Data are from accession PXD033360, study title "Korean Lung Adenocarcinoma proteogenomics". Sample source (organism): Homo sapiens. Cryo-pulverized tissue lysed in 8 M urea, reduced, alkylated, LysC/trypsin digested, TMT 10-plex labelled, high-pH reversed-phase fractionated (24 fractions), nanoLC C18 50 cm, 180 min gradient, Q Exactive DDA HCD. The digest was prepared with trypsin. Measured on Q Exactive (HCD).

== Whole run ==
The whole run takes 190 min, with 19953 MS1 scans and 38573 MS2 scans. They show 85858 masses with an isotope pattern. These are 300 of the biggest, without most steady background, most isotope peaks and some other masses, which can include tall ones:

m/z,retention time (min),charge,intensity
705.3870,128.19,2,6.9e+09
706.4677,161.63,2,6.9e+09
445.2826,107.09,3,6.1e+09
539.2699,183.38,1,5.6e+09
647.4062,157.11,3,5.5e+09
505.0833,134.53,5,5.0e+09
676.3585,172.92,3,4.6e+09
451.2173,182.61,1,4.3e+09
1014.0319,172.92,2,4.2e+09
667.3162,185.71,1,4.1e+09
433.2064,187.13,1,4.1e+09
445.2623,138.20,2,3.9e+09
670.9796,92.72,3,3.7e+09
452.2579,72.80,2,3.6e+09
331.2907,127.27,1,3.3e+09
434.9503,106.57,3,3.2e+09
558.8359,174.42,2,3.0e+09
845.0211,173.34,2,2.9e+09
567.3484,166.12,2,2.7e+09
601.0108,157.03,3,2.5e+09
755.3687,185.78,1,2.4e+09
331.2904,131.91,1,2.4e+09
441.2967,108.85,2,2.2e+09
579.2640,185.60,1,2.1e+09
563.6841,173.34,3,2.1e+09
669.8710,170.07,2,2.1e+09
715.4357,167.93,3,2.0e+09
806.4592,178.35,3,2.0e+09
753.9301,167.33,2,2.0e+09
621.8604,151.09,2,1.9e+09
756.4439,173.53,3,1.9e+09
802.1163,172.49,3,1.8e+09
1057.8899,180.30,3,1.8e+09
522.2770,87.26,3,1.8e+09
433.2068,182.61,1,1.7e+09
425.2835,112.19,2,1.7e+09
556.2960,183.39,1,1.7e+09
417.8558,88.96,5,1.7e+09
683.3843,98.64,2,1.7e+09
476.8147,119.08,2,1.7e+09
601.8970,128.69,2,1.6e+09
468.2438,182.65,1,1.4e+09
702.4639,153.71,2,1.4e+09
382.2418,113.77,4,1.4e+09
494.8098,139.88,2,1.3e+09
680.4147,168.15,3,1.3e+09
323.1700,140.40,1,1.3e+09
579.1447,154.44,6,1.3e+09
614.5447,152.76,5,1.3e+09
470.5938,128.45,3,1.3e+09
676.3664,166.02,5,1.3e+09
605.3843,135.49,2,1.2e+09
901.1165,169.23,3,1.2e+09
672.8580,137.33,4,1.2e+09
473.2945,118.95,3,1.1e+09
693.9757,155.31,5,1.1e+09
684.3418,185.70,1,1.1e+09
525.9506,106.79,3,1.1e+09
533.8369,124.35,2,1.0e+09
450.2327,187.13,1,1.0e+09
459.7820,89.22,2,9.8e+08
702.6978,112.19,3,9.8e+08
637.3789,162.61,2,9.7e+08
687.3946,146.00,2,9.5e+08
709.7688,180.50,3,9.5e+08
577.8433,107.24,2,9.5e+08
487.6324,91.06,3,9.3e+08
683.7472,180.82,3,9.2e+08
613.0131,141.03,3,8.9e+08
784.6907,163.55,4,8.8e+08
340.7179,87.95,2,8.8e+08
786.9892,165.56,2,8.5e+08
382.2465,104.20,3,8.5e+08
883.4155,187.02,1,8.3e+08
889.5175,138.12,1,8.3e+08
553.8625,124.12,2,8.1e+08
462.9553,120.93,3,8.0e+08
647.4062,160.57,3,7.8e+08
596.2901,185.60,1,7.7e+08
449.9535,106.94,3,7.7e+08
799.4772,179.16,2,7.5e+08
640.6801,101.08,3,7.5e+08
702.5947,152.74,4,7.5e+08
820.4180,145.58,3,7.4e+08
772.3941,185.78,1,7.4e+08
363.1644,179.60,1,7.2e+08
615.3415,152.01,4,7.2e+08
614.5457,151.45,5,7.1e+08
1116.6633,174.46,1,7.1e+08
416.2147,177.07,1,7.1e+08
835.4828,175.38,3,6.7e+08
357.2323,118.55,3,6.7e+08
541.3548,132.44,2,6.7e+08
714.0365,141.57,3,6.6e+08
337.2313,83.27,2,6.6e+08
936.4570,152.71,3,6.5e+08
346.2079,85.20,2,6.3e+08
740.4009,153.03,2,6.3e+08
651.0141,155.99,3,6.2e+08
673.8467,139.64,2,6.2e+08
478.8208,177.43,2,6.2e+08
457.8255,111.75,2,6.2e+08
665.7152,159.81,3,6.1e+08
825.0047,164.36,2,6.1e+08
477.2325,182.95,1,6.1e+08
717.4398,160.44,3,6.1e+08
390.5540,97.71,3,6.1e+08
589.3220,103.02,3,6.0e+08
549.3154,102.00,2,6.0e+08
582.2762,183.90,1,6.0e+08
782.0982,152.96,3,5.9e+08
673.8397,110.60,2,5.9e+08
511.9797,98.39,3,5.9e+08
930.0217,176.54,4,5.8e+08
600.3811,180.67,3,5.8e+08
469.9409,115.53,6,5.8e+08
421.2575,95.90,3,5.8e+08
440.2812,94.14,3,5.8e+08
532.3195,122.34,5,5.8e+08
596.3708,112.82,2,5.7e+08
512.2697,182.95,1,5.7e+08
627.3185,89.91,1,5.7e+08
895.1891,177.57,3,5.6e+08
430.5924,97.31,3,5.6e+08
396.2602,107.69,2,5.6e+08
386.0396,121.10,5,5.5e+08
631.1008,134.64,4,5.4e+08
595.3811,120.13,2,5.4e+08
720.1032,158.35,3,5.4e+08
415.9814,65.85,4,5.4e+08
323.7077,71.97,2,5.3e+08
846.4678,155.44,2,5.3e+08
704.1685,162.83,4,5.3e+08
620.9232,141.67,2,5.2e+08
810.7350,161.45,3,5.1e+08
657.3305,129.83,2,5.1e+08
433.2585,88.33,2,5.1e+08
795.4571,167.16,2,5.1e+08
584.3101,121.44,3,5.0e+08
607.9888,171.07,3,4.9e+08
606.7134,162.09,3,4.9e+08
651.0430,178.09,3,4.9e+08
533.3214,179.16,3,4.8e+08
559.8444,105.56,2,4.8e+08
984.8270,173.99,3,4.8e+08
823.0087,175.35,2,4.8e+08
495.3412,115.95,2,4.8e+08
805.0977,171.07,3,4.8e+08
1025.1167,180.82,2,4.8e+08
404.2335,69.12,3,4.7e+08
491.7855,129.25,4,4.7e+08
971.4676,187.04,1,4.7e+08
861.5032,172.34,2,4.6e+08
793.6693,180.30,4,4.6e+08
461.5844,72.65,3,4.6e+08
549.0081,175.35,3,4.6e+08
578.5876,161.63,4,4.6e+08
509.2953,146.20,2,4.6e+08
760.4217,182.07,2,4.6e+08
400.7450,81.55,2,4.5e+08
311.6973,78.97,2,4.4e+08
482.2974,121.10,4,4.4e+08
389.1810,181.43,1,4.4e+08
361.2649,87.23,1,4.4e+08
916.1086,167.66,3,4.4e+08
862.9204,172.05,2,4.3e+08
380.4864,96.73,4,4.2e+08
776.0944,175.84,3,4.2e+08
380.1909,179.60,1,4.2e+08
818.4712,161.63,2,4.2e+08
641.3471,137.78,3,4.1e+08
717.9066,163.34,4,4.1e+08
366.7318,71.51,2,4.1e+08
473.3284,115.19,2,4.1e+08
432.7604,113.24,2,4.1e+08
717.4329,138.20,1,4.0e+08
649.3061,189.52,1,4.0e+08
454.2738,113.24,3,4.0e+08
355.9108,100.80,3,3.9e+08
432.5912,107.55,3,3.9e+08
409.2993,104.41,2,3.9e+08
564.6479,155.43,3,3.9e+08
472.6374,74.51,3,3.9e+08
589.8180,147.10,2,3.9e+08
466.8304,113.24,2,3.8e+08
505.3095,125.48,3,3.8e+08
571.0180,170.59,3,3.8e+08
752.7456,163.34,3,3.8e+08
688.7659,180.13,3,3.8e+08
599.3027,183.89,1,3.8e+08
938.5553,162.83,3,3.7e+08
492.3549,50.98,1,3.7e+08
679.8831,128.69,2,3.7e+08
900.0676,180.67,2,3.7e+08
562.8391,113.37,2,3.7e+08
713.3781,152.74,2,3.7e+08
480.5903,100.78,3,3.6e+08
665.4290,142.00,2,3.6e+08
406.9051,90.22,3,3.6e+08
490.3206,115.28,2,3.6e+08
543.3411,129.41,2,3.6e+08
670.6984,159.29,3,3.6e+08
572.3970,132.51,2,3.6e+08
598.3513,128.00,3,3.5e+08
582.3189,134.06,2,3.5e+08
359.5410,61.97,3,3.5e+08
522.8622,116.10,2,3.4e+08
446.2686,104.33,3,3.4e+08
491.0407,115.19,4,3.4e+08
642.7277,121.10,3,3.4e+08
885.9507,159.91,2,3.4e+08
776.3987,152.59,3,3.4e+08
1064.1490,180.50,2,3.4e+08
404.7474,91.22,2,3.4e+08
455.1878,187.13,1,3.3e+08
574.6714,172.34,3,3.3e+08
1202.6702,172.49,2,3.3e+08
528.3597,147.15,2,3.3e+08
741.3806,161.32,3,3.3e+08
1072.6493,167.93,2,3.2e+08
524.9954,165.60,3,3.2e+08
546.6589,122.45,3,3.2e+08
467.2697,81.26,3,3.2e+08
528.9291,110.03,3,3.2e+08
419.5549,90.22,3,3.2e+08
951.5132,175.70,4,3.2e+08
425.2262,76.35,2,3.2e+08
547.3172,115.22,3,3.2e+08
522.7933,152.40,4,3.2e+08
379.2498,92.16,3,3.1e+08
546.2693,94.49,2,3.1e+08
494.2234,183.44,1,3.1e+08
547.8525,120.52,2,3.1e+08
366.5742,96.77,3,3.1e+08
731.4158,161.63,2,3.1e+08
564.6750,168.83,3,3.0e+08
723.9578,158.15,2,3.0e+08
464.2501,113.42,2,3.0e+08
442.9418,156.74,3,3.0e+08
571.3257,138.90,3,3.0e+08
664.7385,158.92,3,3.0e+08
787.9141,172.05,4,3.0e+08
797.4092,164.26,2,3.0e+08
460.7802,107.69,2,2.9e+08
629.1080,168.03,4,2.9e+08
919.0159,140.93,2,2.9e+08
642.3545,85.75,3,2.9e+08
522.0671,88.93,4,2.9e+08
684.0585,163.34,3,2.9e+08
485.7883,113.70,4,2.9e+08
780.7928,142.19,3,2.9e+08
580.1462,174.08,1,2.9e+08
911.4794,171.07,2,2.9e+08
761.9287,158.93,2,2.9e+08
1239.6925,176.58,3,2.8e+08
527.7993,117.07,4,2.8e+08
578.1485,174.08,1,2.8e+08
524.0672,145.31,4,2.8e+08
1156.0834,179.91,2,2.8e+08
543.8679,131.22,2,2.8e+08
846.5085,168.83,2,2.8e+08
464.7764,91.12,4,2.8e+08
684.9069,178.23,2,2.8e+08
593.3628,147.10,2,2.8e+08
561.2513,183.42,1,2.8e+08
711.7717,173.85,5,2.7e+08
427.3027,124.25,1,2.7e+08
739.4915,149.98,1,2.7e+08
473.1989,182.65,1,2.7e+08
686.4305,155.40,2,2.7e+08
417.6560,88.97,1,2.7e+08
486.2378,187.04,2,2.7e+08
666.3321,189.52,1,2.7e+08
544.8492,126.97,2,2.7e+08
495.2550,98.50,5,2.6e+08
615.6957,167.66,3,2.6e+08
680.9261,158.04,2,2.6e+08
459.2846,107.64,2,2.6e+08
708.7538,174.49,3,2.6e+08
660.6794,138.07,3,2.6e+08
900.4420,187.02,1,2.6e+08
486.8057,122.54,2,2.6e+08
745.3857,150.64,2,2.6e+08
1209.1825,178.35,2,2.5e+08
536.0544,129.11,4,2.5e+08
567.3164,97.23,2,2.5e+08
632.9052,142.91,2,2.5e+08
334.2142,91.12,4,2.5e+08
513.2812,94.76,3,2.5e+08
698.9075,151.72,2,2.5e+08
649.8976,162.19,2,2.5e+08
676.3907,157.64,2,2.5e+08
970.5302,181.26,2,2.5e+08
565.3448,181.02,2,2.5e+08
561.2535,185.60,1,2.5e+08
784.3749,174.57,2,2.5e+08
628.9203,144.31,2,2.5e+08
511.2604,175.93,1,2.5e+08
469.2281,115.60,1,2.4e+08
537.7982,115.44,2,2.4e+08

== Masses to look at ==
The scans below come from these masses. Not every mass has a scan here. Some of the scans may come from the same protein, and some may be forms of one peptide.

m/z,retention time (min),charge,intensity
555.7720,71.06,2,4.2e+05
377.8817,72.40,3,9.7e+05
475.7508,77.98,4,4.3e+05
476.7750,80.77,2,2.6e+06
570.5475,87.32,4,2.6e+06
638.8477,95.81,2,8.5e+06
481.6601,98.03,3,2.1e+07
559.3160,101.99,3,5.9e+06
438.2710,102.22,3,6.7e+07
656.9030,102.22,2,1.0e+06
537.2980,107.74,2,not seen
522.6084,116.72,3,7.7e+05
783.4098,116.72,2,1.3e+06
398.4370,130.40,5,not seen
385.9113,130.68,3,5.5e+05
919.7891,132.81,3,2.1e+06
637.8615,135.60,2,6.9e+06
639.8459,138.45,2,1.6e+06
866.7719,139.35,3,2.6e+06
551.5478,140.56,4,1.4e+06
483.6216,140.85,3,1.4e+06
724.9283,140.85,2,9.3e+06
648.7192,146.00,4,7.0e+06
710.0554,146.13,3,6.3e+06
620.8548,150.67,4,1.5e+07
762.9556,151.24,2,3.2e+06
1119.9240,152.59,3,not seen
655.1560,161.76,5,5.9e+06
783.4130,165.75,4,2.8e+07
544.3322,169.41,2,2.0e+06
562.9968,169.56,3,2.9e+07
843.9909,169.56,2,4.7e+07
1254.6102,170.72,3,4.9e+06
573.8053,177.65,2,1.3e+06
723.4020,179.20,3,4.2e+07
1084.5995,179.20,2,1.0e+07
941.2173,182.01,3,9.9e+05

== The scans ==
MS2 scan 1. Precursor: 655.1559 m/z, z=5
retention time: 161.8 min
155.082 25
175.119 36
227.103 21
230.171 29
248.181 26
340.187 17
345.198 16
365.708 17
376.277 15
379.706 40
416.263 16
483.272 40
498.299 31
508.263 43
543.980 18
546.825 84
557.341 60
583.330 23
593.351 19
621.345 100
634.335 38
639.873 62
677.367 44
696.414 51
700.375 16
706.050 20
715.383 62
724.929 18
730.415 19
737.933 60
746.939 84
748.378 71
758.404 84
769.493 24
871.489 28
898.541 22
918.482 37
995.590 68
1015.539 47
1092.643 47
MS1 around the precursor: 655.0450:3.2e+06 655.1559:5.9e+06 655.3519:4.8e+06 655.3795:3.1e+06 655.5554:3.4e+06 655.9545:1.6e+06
Putative peptide: [TMT6plex]-HLDRVDSILLTHIGDDNLPGINSMLQR (0.99)
Source protein: Microtubule-associated protein 1B (MAP1B, P46821)
Marked peaks: 746.939 b11++; 748.378 y6; 715.383 b17+++; 639.873 b9++; 737.933 b11-H2O++; 696.414 b10++; 1015.539 y9; 677.367 b16+++; 483.272 b6++; 634.335 y5; 918.482 y8; 175.119 y1; 498.299 b11+++; 230.171 cleaved tag; 155.082 int(PG); 583.330 b8++; 543.980 b12+++; 416.263 y3

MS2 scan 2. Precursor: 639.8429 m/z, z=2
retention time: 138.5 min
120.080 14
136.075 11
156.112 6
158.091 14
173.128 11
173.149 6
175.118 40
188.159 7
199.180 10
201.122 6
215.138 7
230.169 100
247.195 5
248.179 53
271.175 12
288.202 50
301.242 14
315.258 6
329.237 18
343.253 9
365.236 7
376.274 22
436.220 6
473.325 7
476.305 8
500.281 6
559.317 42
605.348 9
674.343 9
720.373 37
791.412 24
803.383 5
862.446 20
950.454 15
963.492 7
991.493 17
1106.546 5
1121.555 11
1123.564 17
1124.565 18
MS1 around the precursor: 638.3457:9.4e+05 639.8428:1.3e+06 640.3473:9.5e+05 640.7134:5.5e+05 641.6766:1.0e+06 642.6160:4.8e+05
Putative peptide: [TMT6plex]-VFEDAAEIR (0.90)
Source protein: Nucleolin (NCL, P19338)
Marked peaks: 230.169 cleaved tag; 288.202 y2; 559.317 y5; 175.118 y1; 720.373 b4; 791.412 b5; 862.446 b6; 329.237 b1; 991.493 b7; 950.454 y8; 120.080 Imm-F; 301.242 a1; 158.091 y1-NH3; 271.175 y2-NH3; 605.348 b3; 674.343 y6; 476.305 b2; 963.492 a7; 803.383 y7

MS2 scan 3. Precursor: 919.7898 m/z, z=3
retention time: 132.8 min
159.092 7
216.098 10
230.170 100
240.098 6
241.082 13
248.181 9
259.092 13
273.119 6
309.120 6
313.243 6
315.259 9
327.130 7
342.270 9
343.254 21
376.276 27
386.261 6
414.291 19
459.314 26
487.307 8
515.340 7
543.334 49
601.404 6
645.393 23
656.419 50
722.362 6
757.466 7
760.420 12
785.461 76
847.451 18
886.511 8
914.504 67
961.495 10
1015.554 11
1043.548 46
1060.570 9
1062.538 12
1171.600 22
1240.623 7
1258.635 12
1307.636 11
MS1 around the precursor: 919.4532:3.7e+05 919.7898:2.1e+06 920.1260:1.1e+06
Putative peptide: [TMT6plex]-IAELEEEQSQGSTTNSDWM[Oxidation]K[TMT6plex] (0.85) or other (0.15)
Source protein: Microtubule-associated protein 1B (MAP1B, P46821)
Marked peaks: 230.170 cleaved tag; 785.461 b5; 914.504 b6; 656.419 b4; 543.334 b3; 1043.548 b7; 376.276 y1; 459.314 y2-CH4SO; 645.393 y3-CH4SO; 1171.600 b8; 343.254 b1; 414.291 b2; 847.451 y5-CH4SO; 241.082 int(EE-H2O); 259.092 int(EE); 1062.538 y7-CH4SO; 1258.635 b9; 760.420 y4-CH4SO; 1307.636 y10-CH4SO; 1015.554 a7; 216.098 int(QS); 961.495 y6-CH4SO; 315.259 a1; 886.511 a6; 1240.623 b9-H2O; 757.466 a5; 159.092 Imm-W; 515.340 a3; 273.119 int(SQG)

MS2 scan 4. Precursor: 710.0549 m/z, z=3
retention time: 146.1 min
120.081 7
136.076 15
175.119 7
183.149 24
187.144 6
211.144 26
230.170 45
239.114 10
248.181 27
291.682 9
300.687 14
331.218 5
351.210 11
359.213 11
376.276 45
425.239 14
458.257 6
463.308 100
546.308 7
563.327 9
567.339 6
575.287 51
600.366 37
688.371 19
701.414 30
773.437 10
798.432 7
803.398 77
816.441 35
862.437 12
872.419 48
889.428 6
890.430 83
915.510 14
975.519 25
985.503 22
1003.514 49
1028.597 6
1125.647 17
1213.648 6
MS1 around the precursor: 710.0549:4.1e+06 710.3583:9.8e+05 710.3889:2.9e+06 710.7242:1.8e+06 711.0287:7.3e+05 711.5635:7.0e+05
Putative peptide: [TMT6plex]-ETN[Deamidated]LDSLPLVDTHSK[TMT6plex] (0.98)
Source protein: Vimentin (VIM, P08670)
Marked peaks: 463.308 y2; 890.430 b6; 803.398 b5; 575.287 b3; 1003.514 b7; 872.419 b6-H2O; 376.276 y1; 230.170 cleaved tag; 600.366 y3; 816.441 y5; 701.414 y4; 211.144 int(LP); 975.519 a7; 183.149 int(LP-CO); 985.503 b7-H2O; 688.371 b4; 1125.647 y8; 300.687 y3++; 915.510 y6; 425.239 int(PLVD); 862.437 a6; 351.210 y4++; 359.213 b1; 239.114 int(TH); 291.682 y3-H2O++; 563.327 y8++; 798.432 y5-H2O; 1028.597 y7; 458.257 y6++; 1213.648 b9; 331.218 a1

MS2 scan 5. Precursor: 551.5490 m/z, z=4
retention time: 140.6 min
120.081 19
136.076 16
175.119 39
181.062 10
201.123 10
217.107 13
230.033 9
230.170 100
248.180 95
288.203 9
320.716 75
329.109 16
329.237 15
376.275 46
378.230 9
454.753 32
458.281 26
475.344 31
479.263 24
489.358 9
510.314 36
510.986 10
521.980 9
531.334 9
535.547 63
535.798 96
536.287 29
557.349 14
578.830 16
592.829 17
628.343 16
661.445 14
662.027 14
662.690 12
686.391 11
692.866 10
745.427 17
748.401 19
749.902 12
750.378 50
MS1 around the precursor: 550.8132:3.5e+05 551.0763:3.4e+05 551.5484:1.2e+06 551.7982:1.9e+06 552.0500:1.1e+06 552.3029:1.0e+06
Putative peptide: [TMT6plex]-VEVERDNLAEDIM[Oxidation]RLR (0.99)
Source protein: Vimentin (VIM, P08670)
Marked peaks: 230.170 cleaved tag; 535.798 parent-CH4SO++++ iso1; 535.547 parent-CH4SO++++; 750.378 b11++; 175.119 y1; 536.287 b7++; 458.281 b2; 479.263 b6++; 592.829 b8++; 628.343 b9++; 329.237 b1; 557.349 b3; 686.391 b4; 692.866 b10++; 288.203 y2

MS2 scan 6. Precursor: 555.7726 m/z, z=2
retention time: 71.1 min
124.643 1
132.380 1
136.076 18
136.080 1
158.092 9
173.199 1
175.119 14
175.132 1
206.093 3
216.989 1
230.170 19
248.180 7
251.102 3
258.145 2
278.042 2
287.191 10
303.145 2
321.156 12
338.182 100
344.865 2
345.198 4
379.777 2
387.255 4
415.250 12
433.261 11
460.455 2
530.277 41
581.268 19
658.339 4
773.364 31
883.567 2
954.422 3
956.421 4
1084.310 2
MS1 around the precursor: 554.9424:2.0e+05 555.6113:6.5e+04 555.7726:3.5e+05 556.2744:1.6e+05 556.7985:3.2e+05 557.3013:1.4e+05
Putative peptide: [TMT6plex]-GQN[Deamidated]QDYR (0.99)
Source protein: Nucleolin (NCL, P19338)
Marked peaks: 338.182 y2; 530.277 b3; 773.364 b5; 581.268 y4; 230.170 cleaved tag; 136.076 Imm-Y; 175.119 y1; 321.156 y2-NH3; 415.250 b2; 287.191 b1; 158.092 y1-NH3; 387.255 a2; 658.339 b4

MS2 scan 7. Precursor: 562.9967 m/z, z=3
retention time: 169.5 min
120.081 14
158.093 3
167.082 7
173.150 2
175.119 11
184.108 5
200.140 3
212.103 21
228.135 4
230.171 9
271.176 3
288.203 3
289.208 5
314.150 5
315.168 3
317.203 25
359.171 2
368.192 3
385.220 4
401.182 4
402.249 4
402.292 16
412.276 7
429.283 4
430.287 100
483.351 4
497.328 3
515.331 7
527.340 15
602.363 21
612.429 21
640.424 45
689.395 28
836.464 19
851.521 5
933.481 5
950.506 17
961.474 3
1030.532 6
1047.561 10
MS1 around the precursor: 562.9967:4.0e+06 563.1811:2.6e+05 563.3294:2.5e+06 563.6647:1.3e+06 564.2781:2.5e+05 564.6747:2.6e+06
Putative peptide: [TMT6plex]-SLPLPNFSSLNLR (0.99)
Source protein: Vimentin (VIM, P08670)
Marked peaks: 430.287 b2; 640.424 b4; 689.395 y6; 317.203 b1; 602.363 y5; 612.429 a4; 212.103 int(PN); 836.464 y7; 950.506 y8; 402.292 a2; 527.340 b3; 120.081 Imm-F; 175.119 y1; 1047.561 y9; 230.171 cleaved tag; 412.276 b2-H2O; 515.331 y4; 1030.532 y9-NH3; 184.108 int(PN-CO); 851.521 b6; 933.481 y8-NH3; 289.208 a1; 385.220 y3-NH3; 228.135 int(LN); 402.249 y3; 200.140 int(LN-CO); 288.203 y2; 315.168 int(SLN); 158.093 y1-NH3; 271.176 y2-NH3; 359.171 int(PNF)

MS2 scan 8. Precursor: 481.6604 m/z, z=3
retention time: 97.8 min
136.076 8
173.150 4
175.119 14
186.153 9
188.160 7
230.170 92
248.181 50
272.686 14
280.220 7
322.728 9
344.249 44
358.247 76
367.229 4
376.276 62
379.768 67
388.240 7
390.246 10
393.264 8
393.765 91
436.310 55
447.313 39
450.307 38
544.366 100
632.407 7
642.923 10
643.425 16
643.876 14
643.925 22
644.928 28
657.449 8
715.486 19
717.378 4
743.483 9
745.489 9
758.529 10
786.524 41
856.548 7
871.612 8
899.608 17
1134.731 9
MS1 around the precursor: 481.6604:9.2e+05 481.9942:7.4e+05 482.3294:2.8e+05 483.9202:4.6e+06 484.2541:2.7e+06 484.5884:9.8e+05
Putative peptide: [TMT6plex]-K[TMT6plex]GAAIPAK[TMT6plex] (0.99)
Source protein: Nucleolin (NCL, P19338)
Marked peaks: 544.366 y3; 230.170 cleaved tag; 393.765 b4++; 358.247 b3++; 376.276 y1; 786.524 b4; 447.313 y2; 450.307 b5++; 715.486 b3; 899.608 b5; 272.686 y3++; 758.529 a4; 322.728 b2++; 871.612 a5; 657.449 y4; 856.548 y7

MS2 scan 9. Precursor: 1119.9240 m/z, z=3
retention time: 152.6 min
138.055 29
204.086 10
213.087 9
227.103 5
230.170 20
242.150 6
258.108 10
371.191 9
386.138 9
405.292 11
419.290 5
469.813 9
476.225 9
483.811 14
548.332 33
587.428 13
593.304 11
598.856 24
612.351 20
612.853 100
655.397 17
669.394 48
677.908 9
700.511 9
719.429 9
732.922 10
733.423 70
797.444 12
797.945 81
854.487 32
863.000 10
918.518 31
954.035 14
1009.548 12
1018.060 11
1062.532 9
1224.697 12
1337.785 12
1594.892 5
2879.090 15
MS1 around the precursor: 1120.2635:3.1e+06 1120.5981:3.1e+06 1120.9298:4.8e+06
Putative peptide: [TMT6plex]-K[TMT6plex]LHEEEIQELQAQIQEQHVQIDVD (0.99)
Source protein: Vimentin (VIM, P08670)
Marked peaks: 612.853 b6++; 797.945 b9++; 733.423 b8++; 669.394 b7++; 548.332 b5++; 854.487 b10++; 918.518 b11++; 230.170 cleaved tag; 954.035 b12++; 483.811 b4++; 587.428 b1; 1337.785 b7; 1009.548 b13-NH3++; 1224.697 b6; 1018.060 b13++; 258.108 int(QE); 700.511 b2; 371.191 int(EIQ); 242.150 int(IQ); 1594.892 b9; 419.290 b3++

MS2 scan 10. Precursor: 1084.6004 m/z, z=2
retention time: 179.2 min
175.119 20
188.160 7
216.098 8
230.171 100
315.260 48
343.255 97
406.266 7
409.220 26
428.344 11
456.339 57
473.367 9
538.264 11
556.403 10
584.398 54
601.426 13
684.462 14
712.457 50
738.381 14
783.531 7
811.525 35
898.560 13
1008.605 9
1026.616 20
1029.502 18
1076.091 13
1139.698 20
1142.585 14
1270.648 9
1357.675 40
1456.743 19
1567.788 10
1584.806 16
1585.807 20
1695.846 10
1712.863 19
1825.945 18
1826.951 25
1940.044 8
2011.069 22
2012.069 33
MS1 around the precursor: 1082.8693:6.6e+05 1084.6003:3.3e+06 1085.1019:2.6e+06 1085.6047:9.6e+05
Putative peptide: [TMT6plex]-LLQQVSQIYQSIEFSR (0.99)
Source protein: Eukaryotic translation initiation factor 3 subunit A (EIF3A, Q14152)
Marked peaks: 230.171 cleaved tag; 343.255 b1; 456.339 b2; 584.398 b3; 712.457 b4; 315.260 a1; 1357.675 y11; 811.525 b5; 409.220 y3; 1826.951 y15 iso1; 1026.616 b7; 1585.807 y13 iso1; 1139.698 b8; 175.119 y1; 1456.743 y12; 1712.863 y14; 1825.945 y15; 1029.502 y8; 1584.806 y13; 684.462 a4; 738.381 y6; 1142.585 y9; 898.560 b6; 1076.091 parent-NH3++; 428.344 a2; 538.264 y4; 1567.788 y13-NH3; 556.403 a3; 1695.846 y14-NH3; 1270.648 y10; 1008.605 b7-H2O; 216.098 int(SQ); 783.531 a5

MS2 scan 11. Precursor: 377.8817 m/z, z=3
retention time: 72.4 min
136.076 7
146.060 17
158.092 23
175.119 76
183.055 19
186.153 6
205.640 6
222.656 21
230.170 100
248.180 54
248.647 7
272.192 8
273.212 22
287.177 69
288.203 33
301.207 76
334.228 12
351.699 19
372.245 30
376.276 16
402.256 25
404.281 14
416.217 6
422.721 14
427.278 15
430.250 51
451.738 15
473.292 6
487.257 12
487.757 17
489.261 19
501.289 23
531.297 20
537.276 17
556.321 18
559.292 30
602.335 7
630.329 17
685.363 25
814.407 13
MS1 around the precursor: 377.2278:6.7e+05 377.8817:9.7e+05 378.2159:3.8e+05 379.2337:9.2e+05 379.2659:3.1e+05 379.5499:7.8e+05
Putative peptide: [TMT6plex]-AEEERLR (0.70) or [TMT6plex]-AEEERIR (0.30)
The I/L forms fit the peaks equally well.
Source protein: Eukaryotic translation initiation factor 3 subunit A (EIF3A, Q14152) (or a close relative)
Marked peaks (top candidate): 230.170 cleaved tag; 175.119 y1; 301.207 b1; 287.177 y4++; 430.250 b2; 288.203 y2; 559.292 b3; 402.256 a2; 685.363 y5-NH3; 158.092 y1-NH3; 273.212 a1; 222.656 y3++; 531.297 a3; 351.699 y5++; 556.321 y4-NH3; 427.278 y3-NH3; 422.721 b5++; 814.407 y6-NH3; 416.217 y6++

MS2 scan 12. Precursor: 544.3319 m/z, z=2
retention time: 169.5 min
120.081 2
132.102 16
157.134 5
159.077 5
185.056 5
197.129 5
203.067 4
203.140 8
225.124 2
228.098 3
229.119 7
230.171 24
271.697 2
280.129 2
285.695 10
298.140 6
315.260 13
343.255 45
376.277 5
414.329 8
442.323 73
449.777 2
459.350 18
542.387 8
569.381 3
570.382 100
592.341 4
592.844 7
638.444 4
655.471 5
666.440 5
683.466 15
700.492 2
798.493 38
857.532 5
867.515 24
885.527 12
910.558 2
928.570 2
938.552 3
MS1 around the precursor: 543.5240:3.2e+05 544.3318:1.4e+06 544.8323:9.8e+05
Putative peptide: [TMT6plex]-LVQLDSAI (0.99)
Source protein: Eukaryotic translation initiation factor 3 subunit A (EIF3A, Q14152)
Marked peaks: 570.382 b3; 442.323 b2; 343.255 b1; 798.493 b5; 230.171 cleaved tag; 867.515 b6-H2O; 132.102 y1; 683.466 b4; 315.260 a1; 885.527 b6; 203.140 y2; 414.329 a2; 542.387 a3; 229.119 int(LD); 666.440 b4-NH3; 185.056 int(DS-H2O); 655.471 a4; 857.532 a6; 159.077 int(SA); 203.067 int(DS); 938.552 b7-H2O

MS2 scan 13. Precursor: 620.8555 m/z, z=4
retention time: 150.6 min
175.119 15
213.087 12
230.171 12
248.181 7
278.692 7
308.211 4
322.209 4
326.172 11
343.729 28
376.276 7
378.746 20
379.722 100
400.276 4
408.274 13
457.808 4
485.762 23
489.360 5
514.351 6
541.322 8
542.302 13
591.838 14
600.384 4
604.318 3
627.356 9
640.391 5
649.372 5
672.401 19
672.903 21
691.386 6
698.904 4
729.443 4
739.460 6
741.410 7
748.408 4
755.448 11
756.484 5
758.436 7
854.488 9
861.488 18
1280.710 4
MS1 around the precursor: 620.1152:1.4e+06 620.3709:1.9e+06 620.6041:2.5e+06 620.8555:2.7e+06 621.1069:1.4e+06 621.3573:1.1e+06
Putative peptide: [TMT6plex]-GLRSDPDLVAQNIDVVLNRR picked at isotope +1 (0.99)
Source protein: Nuclear RNA export factor 1 (NXF1, Q9UBU9)
Marked peaks: 379.722 b5++; 485.762 b7++; 378.746 y6++; 861.488 y15++; 175.119 y1; 591.838 b9++; 542.302 b8++; 213.087 int(DP); 230.171 cleaved tag; 326.172 int(PDL); 755.448 y13++; 627.356 b10++; 854.488 y7-NH3; 541.322 y4-NH3; 741.410 b5-NH3; 278.692 b3++; 758.436 b5; 691.386 b11++; 739.460 y6-NH3; 649.372 y11++; 756.484 y6; 640.391 y5-NH3; 748.408 b12++; 1280.710 y11-NH3; 400.276 b2; 698.904 y12++; 322.209 b4++

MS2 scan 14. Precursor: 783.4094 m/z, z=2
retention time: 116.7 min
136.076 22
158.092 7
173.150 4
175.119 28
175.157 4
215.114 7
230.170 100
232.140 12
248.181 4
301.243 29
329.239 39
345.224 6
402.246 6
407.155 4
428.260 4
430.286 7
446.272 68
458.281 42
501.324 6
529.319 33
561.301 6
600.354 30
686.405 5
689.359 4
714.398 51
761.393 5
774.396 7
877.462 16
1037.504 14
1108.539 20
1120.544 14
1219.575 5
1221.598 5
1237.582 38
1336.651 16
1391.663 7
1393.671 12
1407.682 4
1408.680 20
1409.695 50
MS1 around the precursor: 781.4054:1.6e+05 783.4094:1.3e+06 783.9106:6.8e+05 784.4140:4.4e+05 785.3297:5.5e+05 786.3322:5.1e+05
Putative peptide: [TMT6plex]-VEAANYQDTIGR (0.99)
Source protein: Vimentin (VIM, P08670)
Marked peaks: 230.170 cleaved tag; 446.272 y4; 714.398 b5; 458.281 b2; 329.239 b1; 1237.582 y11; 529.319 b3; 600.354 b4; 301.243 a1; 175.119 y1; 136.076 Imm-Y; 1108.539 y10; 877.462 b6; 1037.504 y9; 1120.544 b8; 232.140 y2; 158.092 y1-NH3; 215.114 y2-NH3; 430.286 a2; 501.324 a3; 345.224 y3; 561.301 y5; 686.405 a5; 1219.575 y11-H2O; 1221.598 b9; 689.359 y6; 407.155 int(YQD); 428.260 y4-H2O

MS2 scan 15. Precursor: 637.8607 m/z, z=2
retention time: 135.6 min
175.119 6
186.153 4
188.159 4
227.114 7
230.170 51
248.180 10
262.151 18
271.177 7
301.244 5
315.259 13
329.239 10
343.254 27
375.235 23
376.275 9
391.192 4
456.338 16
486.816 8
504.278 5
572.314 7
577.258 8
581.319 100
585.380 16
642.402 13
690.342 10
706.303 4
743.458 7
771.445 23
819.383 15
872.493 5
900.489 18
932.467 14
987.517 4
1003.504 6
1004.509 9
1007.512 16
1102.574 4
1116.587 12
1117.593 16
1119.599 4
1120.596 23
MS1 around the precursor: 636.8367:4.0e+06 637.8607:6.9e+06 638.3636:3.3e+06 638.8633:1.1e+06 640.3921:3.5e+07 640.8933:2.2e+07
Putative peptide: [TMT6plex]-LLEGEESRL (0.50) or [TMT6plex]-LLEGEESRI (0.50)
The I/L forms fit the peaks equally well.
Source protein: Vimentin (VIM, P08670) (or a close relative)
Marked peaks (top candidate): 230.170 cleaved tag; 343.254 b1; 771.445 b5; 375.235 y3; 900.489 b6; 585.380 b3; 456.338 b2; 819.383 y7; 932.467 y8; 642.402 b4; 315.259 a1; 690.342 y6; 271.177 y2-NH3; 572.314 b8++; 872.493 a6; 504.278 y4; 987.517 b7

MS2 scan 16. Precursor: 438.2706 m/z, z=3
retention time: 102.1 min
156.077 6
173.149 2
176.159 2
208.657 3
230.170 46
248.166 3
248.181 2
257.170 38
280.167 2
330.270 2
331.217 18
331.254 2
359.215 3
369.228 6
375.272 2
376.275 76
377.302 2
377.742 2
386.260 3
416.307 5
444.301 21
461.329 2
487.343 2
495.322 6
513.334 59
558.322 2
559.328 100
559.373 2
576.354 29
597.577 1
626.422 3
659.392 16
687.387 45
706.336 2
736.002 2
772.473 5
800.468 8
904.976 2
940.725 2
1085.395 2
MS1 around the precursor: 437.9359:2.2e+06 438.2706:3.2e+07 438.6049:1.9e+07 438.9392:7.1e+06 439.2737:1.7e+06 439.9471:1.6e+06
Putative peptide: [TMT6plex]-TIDQIHK[TMT6plex] (0.99)
Source protein: Eukaryotic translation initiation factor 4 gamma 1 (EIF4G1, Q04637)
Marked peaks: 559.328 b3; 376.275 y1; 513.334 y2; 230.170 cleaved tag; 687.387 b4; 257.170 y2++; 444.301 b2; 331.217 b1; 659.392 a4; 800.468 b5; 369.228 y4-NH3++; 495.322 y2-H2O; 416.307 a2; 772.473 a5; 626.422 y3; 377.742 y4++

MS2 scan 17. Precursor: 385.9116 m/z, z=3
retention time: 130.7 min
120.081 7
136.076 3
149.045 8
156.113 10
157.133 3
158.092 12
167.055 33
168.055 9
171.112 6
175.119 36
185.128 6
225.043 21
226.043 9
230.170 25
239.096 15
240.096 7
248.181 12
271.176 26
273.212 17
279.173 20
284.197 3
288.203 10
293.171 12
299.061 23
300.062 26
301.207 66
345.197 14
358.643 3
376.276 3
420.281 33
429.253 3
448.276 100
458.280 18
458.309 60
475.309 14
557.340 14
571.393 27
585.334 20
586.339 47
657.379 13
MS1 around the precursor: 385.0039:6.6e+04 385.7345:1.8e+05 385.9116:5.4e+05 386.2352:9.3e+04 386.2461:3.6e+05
Putative peptide: [TMT6plex]-AFHLAVLR (0.99)
Source protein: Glutamine--fructose-6-phosphate aminotransferase [isomerizing] 1 (GFPT1, Q06210)
Marked peaks: 448.276 b2; 301.207 b1; 458.309 y4; 175.119 y1; 420.281 a2; 571.393 y5; 271.176 y2-NH3; 230.170 cleaved tag; 585.334 b3; 273.212 a1; 557.340 a3; 158.092 y1-NH3; 293.171 b3++; 288.203 y2; 120.081 Imm-F; 171.112 int(AV); 185.128 int(LA); 284.197 int(LAV); 157.133 int(LA-CO)

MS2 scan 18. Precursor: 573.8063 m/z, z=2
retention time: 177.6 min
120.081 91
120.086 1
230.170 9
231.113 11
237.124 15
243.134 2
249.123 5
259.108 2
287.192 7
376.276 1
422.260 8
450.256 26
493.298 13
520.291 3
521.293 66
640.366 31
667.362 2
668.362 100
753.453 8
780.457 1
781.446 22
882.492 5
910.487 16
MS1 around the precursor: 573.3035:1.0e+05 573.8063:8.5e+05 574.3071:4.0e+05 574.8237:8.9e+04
Putative peptide: [TMT6plex]-GYAFIEFA (0.99)
Source protein: Nucleolin (NCL, P19338)
Marked peaks: 668.362 b4; 120.081 Imm-F; 521.293 b3; 640.366 a4; 450.256 b2; 781.446 b5; 910.487 b6; 237.124 y2; 493.298 a3; 230.170 cleaved tag; 753.453 a5; 422.260 a2; 287.192 b1; 882.492 a6; 243.134 int(IE)

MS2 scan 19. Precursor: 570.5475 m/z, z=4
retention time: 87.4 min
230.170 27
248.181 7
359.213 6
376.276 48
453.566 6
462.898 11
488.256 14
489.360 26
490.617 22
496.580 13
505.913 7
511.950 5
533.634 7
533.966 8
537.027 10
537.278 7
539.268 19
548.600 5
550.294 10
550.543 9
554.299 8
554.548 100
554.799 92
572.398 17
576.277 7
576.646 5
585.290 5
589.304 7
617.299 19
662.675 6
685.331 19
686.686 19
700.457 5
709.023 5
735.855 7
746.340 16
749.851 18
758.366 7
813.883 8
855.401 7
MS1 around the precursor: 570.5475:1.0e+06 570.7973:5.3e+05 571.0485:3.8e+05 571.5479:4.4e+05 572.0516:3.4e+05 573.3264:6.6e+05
Putative peptide: [TMT6plex]-EEEEQRRAEEQM[Oxidation]LK[TMT6plex] (0.99)
Source protein: Eukaryotic translation initiation factor 3 subunit A (EIF3A, Q14152)
Marked peaks: 554.548 parent-CH4SO++++; 554.799 parent-CH4SO++++ iso1; 376.276 y1; 230.170 cleaved tag; 489.360 y2; 617.299 b3; 685.331 b9-NH3++; 749.851 b10-NH3++; 572.398 y3-CH4SO; 746.340 b4; 488.256 b2; 462.898 b9+++; 813.883 b11-NH3++; 505.913 b10+++; 589.304 a3; 758.366 b10++; 359.213 b1; 548.600 b11+++; 585.290 b7-NH3++; 700.457 y4-CH4SO; 511.950 y10+++

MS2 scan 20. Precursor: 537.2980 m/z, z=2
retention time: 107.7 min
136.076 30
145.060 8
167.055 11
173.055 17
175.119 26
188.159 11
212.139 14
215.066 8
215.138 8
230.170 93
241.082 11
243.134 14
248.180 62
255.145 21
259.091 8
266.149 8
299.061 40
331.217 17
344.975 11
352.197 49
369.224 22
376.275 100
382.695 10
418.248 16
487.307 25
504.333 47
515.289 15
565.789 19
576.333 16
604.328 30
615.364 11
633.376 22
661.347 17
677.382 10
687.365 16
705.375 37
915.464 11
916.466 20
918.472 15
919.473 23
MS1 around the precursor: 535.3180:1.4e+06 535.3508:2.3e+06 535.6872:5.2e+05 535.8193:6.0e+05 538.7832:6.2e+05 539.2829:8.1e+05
Putative peptide: [TMT6plex]-TSWTPPR (0.98)
Source protein: Probable ATP-dependent RNA helicase DDX41 (DDX41, Q9UJV9)
Marked peaks: 230.170 cleaved tag; 352.197 y3-NH3; 705.375 b4; 604.328 b3; 175.119 y1; 369.224 y3; 255.145 y2-NH3; 331.217 b1; 576.333 a3; 418.248 b2; 687.365 b4-H2O; 677.382 a4

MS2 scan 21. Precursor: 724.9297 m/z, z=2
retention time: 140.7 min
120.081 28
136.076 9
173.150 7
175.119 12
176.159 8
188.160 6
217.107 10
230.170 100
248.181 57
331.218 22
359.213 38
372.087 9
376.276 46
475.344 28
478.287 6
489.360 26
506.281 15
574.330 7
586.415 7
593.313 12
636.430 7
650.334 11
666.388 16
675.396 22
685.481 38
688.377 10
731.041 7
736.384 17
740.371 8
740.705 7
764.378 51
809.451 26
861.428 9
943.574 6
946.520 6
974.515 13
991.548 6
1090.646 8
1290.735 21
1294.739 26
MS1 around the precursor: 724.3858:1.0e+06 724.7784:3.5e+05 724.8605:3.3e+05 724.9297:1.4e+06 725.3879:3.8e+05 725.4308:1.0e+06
Putative peptide: [TMT6plex]-EFSGNPIK[TMT6plex]V (0.99)
Source protein: RNA-binding protein FUS (FUS, P35637)
Marked peaks: 230.170 cleaved tag; 764.378 b5; 685.481 y4; 359.213 b1; 475.344 y2; 120.081 Imm-F; 331.218 a1; 736.384 a5; 666.388 b8++; 506.281 b2; 974.515 b7; 593.313 b3; 650.334 b4; 861.428 b6; 1090.646 y8; 943.574 y7; 946.520 a7; 478.287 a2

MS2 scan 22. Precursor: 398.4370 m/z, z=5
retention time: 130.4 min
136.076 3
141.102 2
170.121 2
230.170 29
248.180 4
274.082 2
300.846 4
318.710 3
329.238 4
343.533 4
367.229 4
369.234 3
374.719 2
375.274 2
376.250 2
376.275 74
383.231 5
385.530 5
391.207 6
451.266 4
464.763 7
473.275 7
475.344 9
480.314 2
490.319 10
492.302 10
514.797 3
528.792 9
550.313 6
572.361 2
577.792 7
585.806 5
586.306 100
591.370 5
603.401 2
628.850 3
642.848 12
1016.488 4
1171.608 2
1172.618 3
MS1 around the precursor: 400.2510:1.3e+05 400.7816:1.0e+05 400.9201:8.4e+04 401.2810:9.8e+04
Putative peptide: [TMT6plex]-HLREYQDLLNVK[TMT6plex] picked at isotope +2 (0.99)
Source protein: Vimentin (VIM, P08670) (or a close relative)
Marked peaks: 586.306 b7++; 376.275 y1; 230.170 cleaved tag; 642.848 b8++; 475.344 y2; 528.792 b6++; 577.792 b7-NH3++; 464.763 b5++; 391.207 b7+++; 383.231 b4++; 367.229 b1; 318.710 b3++; 136.076 Imm-Y; 1172.618 b7 iso1; 572.361 y3-NH3; 374.719 b4-NH3++; 1171.608 b7; 480.314 b2

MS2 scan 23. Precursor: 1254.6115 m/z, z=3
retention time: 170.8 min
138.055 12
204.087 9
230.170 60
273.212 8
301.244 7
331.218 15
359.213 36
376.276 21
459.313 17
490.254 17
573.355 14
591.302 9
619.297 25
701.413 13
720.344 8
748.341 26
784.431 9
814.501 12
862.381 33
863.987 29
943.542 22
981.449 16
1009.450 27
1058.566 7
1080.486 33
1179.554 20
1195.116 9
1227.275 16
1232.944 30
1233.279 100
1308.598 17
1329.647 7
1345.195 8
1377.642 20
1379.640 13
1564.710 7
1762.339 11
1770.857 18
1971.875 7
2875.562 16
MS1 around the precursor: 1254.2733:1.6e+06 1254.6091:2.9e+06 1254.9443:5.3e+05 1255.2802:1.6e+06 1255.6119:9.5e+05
Putative peptide: [TMT6plex]-EMEENFAVEAANYQDTIGRLQDEIQNM[Oxidation]K[TMT6plex] picked at isotope +1 (0.85) or other (0.15)
Source protein: Vimentin (VIM, P08670)
Marked peaks: 1233.279 parent-CH4SO+++ iso1; 230.170 cleaved tag; 359.213 b1; 862.381 b5; 1080.486 b7; 1232.944 parent-CH4SO+++; 1009.450 b6; 748.341 b4; 619.297 b3; 943.542 y6-CH4SO; 376.276 y1; 1179.554 b8; 1377.642 b22++; 490.254 b2; 459.313 y2-CH4SO; 1308.598 b9; 981.449 a6; 331.218 a1; 573.355 y3-CH4SO; 1379.640 b10; 701.413 y4-CH4SO; 814.501 y5-CH4SO; 591.302 a3; 720.344 a4; 1564.710 b12; 1058.566 y7-CH4SO

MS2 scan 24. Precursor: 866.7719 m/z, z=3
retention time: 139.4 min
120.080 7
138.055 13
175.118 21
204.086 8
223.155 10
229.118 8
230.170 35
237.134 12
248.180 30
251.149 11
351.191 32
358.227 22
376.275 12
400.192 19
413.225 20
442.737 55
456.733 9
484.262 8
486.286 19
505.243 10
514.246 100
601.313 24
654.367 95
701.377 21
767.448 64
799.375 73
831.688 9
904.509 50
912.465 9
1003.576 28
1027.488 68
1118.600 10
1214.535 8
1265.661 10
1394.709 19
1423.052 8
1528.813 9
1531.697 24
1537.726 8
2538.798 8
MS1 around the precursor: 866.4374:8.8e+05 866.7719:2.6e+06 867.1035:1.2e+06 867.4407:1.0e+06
Putative peptide: [TMT6plex]-QQDM[Oxidation]DLDIEFDVHLGIAHTR (0.90)
Source protein: Glutamine--fructose-6-phosphate aminotransferase [isomerizing] 1 (GFPT1, Q06210)
Marked peaks: 654.367 y6; 799.375 b5-CH4SO; 1027.488 b7-CH4SO; 767.448 y7; 904.509 y8; 230.170 cleaved tag; 1003.576 y9; 601.313 b3; 1531.697 b11-CH4SO; 358.227 b1; 175.118 y1; 413.225 y3; 1394.709 y12; 486.286 b2; 1118.600 y10; 1265.661 y11; 912.465 b6-CH4SO; 484.262 y4; 120.080 Imm-F

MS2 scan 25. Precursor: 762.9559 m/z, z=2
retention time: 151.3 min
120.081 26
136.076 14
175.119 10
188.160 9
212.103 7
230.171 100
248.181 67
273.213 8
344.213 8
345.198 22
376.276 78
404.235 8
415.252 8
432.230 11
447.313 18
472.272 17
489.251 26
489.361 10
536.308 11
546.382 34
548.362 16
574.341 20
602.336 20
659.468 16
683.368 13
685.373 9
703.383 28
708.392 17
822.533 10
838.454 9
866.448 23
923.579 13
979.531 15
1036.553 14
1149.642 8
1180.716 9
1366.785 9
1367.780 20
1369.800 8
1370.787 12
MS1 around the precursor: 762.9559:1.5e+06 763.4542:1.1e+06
Putative peptide: [TMT6plex]-DSGITYLGIK[TMT6plex] (0.99)
Source protein: Dual specificity protein phosphatase 3 (DUSP3, P51452)
Marked peaks: 230.171 cleaved tag; 376.276 y1; 546.382 y3; 703.383 b5; 489.251 b3; 866.448 b6; 345.198 b1; 602.336 b4; 574.341 a4; 659.468 y4; 979.531 b7; 136.076 Imm-Y; 1036.553 b8; 923.579 y6; 432.230 b2; 489.361 y2; 822.533 y5; 838.454 a6; 685.373 b5-H2O; 1180.716 y9; 404.235 a2; 1149.642 b9

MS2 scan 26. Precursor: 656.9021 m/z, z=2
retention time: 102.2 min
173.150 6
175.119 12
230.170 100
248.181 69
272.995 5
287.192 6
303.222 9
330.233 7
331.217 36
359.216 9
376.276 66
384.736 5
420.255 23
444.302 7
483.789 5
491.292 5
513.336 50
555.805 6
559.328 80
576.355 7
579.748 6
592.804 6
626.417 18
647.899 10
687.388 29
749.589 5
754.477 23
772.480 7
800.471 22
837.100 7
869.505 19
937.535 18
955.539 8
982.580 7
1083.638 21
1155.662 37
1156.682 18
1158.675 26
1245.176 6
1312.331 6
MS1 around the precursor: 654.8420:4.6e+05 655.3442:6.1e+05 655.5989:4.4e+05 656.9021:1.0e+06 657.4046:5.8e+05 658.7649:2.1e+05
Same neutral mass as scan 16, in a different charge state and at about the same time. Shared peaks include that scan's b1, b2, b3, b4, b5, y1, y2 and y3.
Putative peptide: [TMT6plex]-TIDQIHK[TMT6plex] (0.99)
Source protein: Eukaryotic translation initiation factor 4 gamma 1 (EIF4G1, Q04637)
Marked peaks: 230.170 cleaved tag; 559.328 b3; 376.276 y1; 513.336 y2; 331.217 b1; 687.388 b4; 754.477 y4; 800.471 b5; 869.505 y5; 937.535 b6; 626.417 y3; 647.899 parent-H2O++; 303.222 a1; 772.480 a5; 982.580 y6; 444.302 b2

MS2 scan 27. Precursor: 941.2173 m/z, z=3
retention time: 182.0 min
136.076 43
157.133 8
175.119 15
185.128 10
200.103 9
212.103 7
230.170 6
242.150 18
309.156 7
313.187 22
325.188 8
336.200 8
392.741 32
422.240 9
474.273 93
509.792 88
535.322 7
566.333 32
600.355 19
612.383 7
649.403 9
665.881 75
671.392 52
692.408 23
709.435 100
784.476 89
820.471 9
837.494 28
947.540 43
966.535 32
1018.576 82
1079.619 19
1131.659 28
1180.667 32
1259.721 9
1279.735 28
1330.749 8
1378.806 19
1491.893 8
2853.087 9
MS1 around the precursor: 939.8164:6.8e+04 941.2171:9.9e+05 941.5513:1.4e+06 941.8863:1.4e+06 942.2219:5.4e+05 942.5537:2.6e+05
Putative peptide: [TMT6plex]-ELQALYALQALVVTLEQPPNLLR (0.99)
Source protein: Eukaryotic translation initiation factor 4 gamma 1 (EIF4G1, Q04637)
Marked peaks: 709.435 y6; 784.476 b5; 1018.576 b7; 671.392 b4; 947.540 b6; 136.076 Imm-Y; 966.535 y8; 1180.667 y10; 1131.659 b8; 1279.735 y11; 837.494 y7; 692.408 y6-NH3; 313.187 int(LQA); 1378.806 y12; 1079.619 y9; 600.355 b3; 242.150 int(LQ); 175.119 y1; 185.128 int(AL); 820.471 y7-NH3; 200.103 int(QA); 422.240 int(PPNL); 1259.721 b9; 1491.893 y13; 157.133 int(AL-CO); 1330.749 b10; 325.188 int(PNL); 535.322 int(PPNLL); 212.103 int(PN); 309.156 int(PPN); 612.383 y5; 230.170 cleaved tag

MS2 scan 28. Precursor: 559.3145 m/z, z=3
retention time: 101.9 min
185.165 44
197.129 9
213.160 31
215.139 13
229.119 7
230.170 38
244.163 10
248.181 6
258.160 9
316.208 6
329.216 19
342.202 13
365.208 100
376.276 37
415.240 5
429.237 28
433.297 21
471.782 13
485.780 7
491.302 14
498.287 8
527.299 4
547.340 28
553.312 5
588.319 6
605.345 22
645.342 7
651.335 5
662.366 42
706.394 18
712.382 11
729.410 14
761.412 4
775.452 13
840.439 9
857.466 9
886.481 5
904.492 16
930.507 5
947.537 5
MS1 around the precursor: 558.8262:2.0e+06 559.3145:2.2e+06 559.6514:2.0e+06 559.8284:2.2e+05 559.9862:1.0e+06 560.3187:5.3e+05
Putative peptide: [TMT6plex]-RQ[Deamidated]VDQLTNDK[TMT6plex] (0.99)
Source protein: Vimentin (VIM, P08670)
Marked peaks: 365.208 b4++; 230.170 cleaved tag; 376.276 y1; 429.237 b5++; 605.345 y3; 706.394 y4; 729.410 b4; 491.302 y2; 215.139 int(LT); 712.382 b4-NH3; 197.129 int(LT-H2O); 840.439 b5-NH3; 258.160 b2++; 857.466 b5; 498.287 b2-NH3; 485.780 b6++; 229.119 int(Q[Deamidated]V); 588.319 y3-NH3; 947.537 y6; 930.507 y6-NH3; 553.312 parent-H2O+++; 527.299 b7-H2O++

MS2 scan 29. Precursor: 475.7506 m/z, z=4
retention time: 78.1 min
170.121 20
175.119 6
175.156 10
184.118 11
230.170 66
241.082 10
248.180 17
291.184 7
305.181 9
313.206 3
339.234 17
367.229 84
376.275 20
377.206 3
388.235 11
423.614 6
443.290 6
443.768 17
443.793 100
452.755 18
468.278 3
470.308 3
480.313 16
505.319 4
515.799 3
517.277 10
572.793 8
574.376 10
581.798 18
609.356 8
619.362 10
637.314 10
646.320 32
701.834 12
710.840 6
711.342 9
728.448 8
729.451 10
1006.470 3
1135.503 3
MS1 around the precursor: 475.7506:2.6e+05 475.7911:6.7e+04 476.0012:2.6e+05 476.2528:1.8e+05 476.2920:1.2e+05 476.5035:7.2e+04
Putative peptide: [TMT6plex]-HLEEEEERNEK[TMT6plex] (0.99)
Source protein: SLIT and NTRK-like protein 6 (SLITRK6, Q9H5Y7)
Marked peaks: 367.229 b1; 230.170 cleaved tag; 646.320 y8++; 376.275 y1; 581.798 y7++; 452.755 y5++; 339.234 a1; 480.313 b2; 701.834 y9-H2O++; 388.235 y4++; 184.118 b1++; 517.277 y6++; 637.314 y8-H2O++; 619.362 y3; 711.342 y9++ iso1; 305.181 b3++; 609.356 b3; 572.793 y7-H2O++; 710.840 y9++; 505.319 y2

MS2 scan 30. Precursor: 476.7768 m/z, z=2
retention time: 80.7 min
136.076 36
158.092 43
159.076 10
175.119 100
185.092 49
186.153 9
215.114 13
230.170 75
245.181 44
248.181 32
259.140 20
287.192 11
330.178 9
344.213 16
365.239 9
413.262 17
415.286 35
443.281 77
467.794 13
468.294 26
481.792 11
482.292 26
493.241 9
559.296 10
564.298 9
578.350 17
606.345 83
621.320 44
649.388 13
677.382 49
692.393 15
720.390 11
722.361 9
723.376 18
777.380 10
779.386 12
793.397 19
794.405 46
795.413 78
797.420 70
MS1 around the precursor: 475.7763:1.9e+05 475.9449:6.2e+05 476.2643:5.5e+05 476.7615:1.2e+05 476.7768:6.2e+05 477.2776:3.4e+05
Putative peptide: [TMT6plex]-GGVYATR (0.99)
Source protein: Vimentin (VIM, P08670)
Marked peaks: 175.119 y1; 606.345 b4; 443.281 b3; 230.170 cleaved tag; 677.382 b5; 158.092 y1-NH3; 136.076 Imm-Y; 415.286 a3; 259.140 y2-NH3; 578.350 a4; 344.213 b2; 649.388 a5; 287.192 b1; 493.241 y4-NH3; 330.178 y3-NH3

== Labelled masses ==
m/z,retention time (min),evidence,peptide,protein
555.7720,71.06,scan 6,[TMT6plex]-GQN[Deamidated]QDYR,NCL
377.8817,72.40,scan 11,[TMT6plex]-AEEERLR (I or L uncertain),EIF3A (or a close relative)
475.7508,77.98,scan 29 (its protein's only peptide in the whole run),[TMT6plex]-HLEEEEERNEK[TMT6plex],SLITRK6 (rests on one peptide)
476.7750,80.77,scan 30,[TMT6plex]-GGVYATR,VIM
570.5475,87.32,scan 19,[TMT6plex]-EEEEQRRAEEQM[Oxidation]LK[TMT6plex],EIF3A
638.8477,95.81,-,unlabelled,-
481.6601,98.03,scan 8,[TMT6plex]-K[TMT6plex]GAAIPAK[TMT6plex],NCL
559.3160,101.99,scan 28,[TMT6plex]-RQ[Deamidated]VDQLTNDK[TMT6plex],VIM
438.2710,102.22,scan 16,[TMT6plex]-TIDQIHK[TMT6plex],EIF4G1
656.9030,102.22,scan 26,[TMT6plex]-TIDQIHK[TMT6plex],EIF4G1
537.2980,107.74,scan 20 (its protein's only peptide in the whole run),[TMT6plex]-TSWTPPR,DDX41 (rests on one peptide)
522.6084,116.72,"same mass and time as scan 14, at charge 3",[TMT6plex]-VEAANYQDTIGR,VIM
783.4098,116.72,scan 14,[TMT6plex]-VEAANYQDTIGR,VIM
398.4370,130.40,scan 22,[TMT6plex]-HLREYQDLLNVK[TMT6plex] picked at isotope +2,VIM (or a close relative)
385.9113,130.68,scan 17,[TMT6plex]-AFHLAVLR,GFPT1
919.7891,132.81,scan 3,[TMT6plex]-IAELEEEQSQGSTTNSDWM[Oxidation]K[TMT6plex],MAP1B
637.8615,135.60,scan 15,[TMT6plex]-LLEGEESRL (I or L uncertain),VIM (or a close relative)
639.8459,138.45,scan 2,[TMT6plex]-VFEDAAEIR,NCL
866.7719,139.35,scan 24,[TMT6plex]-QQDM[Oxidation]DLDIEFDVHLGIAHTR,GFPT1
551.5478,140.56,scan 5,[TMT6plex]-VEVERDNLAEDIM[Oxidation]RLR,VIM
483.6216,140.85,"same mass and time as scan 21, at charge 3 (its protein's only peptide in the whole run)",[TMT6plex]-EFSGNPIK[TMT6plex]V,FUS (rests on one peptide)
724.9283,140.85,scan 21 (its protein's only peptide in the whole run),[TMT6plex]-EFSGNPIK[TMT6plex]V,FUS (rests on one peptide)
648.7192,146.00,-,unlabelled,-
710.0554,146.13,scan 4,[TMT6plex]-ETN[Deamidated]LDSLPLVDTHSK[TMT6plex],VIM
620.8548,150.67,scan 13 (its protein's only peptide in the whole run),[TMT6plex]-GLRSDPDLVAQNIDVVLNRR picked at isotope +1,NXF1 (rests on one peptide)
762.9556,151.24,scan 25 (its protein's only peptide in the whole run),[TMT6plex]-DSGITYLGIK[TMT6plex],DUSP3 (rests on one peptide)
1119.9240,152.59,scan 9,[TMT6plex]-K[TMT6plex]LHEEEIQELQAQIQEQHVQIDVD,VIM
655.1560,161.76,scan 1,[TMT6plex]-HLDRVDSILLTHIGDDNLPGINSMLQR,MAP1B
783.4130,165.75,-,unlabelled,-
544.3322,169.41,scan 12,[TMT6plex]-LVQLDSAI,EIF3A
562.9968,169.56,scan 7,[TMT6plex]-SLPLPNFSSLNLR,VIM
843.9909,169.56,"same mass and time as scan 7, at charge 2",[TMT6plex]-SLPLPNFSSLNLR,VIM
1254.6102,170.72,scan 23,[TMT6plex]-EMEENFAVEAANYQDTIGRLQDEIQNM[Oxidation]K[TMT6plex] picked at isotope +1,VIM
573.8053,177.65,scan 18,[TMT6plex]-GYAFIEFA,NCL
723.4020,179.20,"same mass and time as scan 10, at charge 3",[TMT6plex]-LLQQVSQIYQSIEFSR,EIF3A
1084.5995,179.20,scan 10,[TMT6plex]-LLQQVSQIYQSIEFSR,EIF3A
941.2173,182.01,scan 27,[TMT6plex]-ELQALYALQALVVTLEQPPNLLR,EIF4G1

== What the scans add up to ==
- Scans 1 and 3: 2 peptides of Microtubule-associated protein 1B (MAP1B, P46821). These scans cover residues 300-326 and 328-347 of its 2468 residues.
- Scans 2, 6, 8 and 18: 4 peptides of Nucleolin (NCL, P19338). These scans cover residues 125-132, 412-420, 468-474 and 524-531 of its 710 residues.
- Scans 4, 5, 7, 9, 14, 15, 22, 23, 28 and 30: 10 peptides of Vimentin (VIM, P08670). These scans cover residues 58-64, 159-168, 171-186, 236-259, 346-373, 379-390 and 403-439 of its 466 residues. 2 of the peptides could also come from a close relative.
- Scans 10, 11, 12 and 19: 4 peptides of Eukaryotic translation initiation factor 3 subunit A (EIF3A, Q14152). These scans cover residues 234-241, 439-454, 607-613 and 811-824 of its 1382 residues. 1 of the peptides could also come from a close relative.
- Scans 16, 26 and 27: 2 peptides of Eukaryotic translation initiation factor 4 gamma 1 (EIF4G1, Q04637). These scans cover residues 1001-1007 and 1521-1543 of its 1599 residues.
- Scans 17 and 24: 2 peptides of Glutamine--fructose-6-phosphate aminotransferase [isomerizing] 1 (GFPT1, Q06210). These scans cover residues 76-95 and 675-682 of its 699 residues.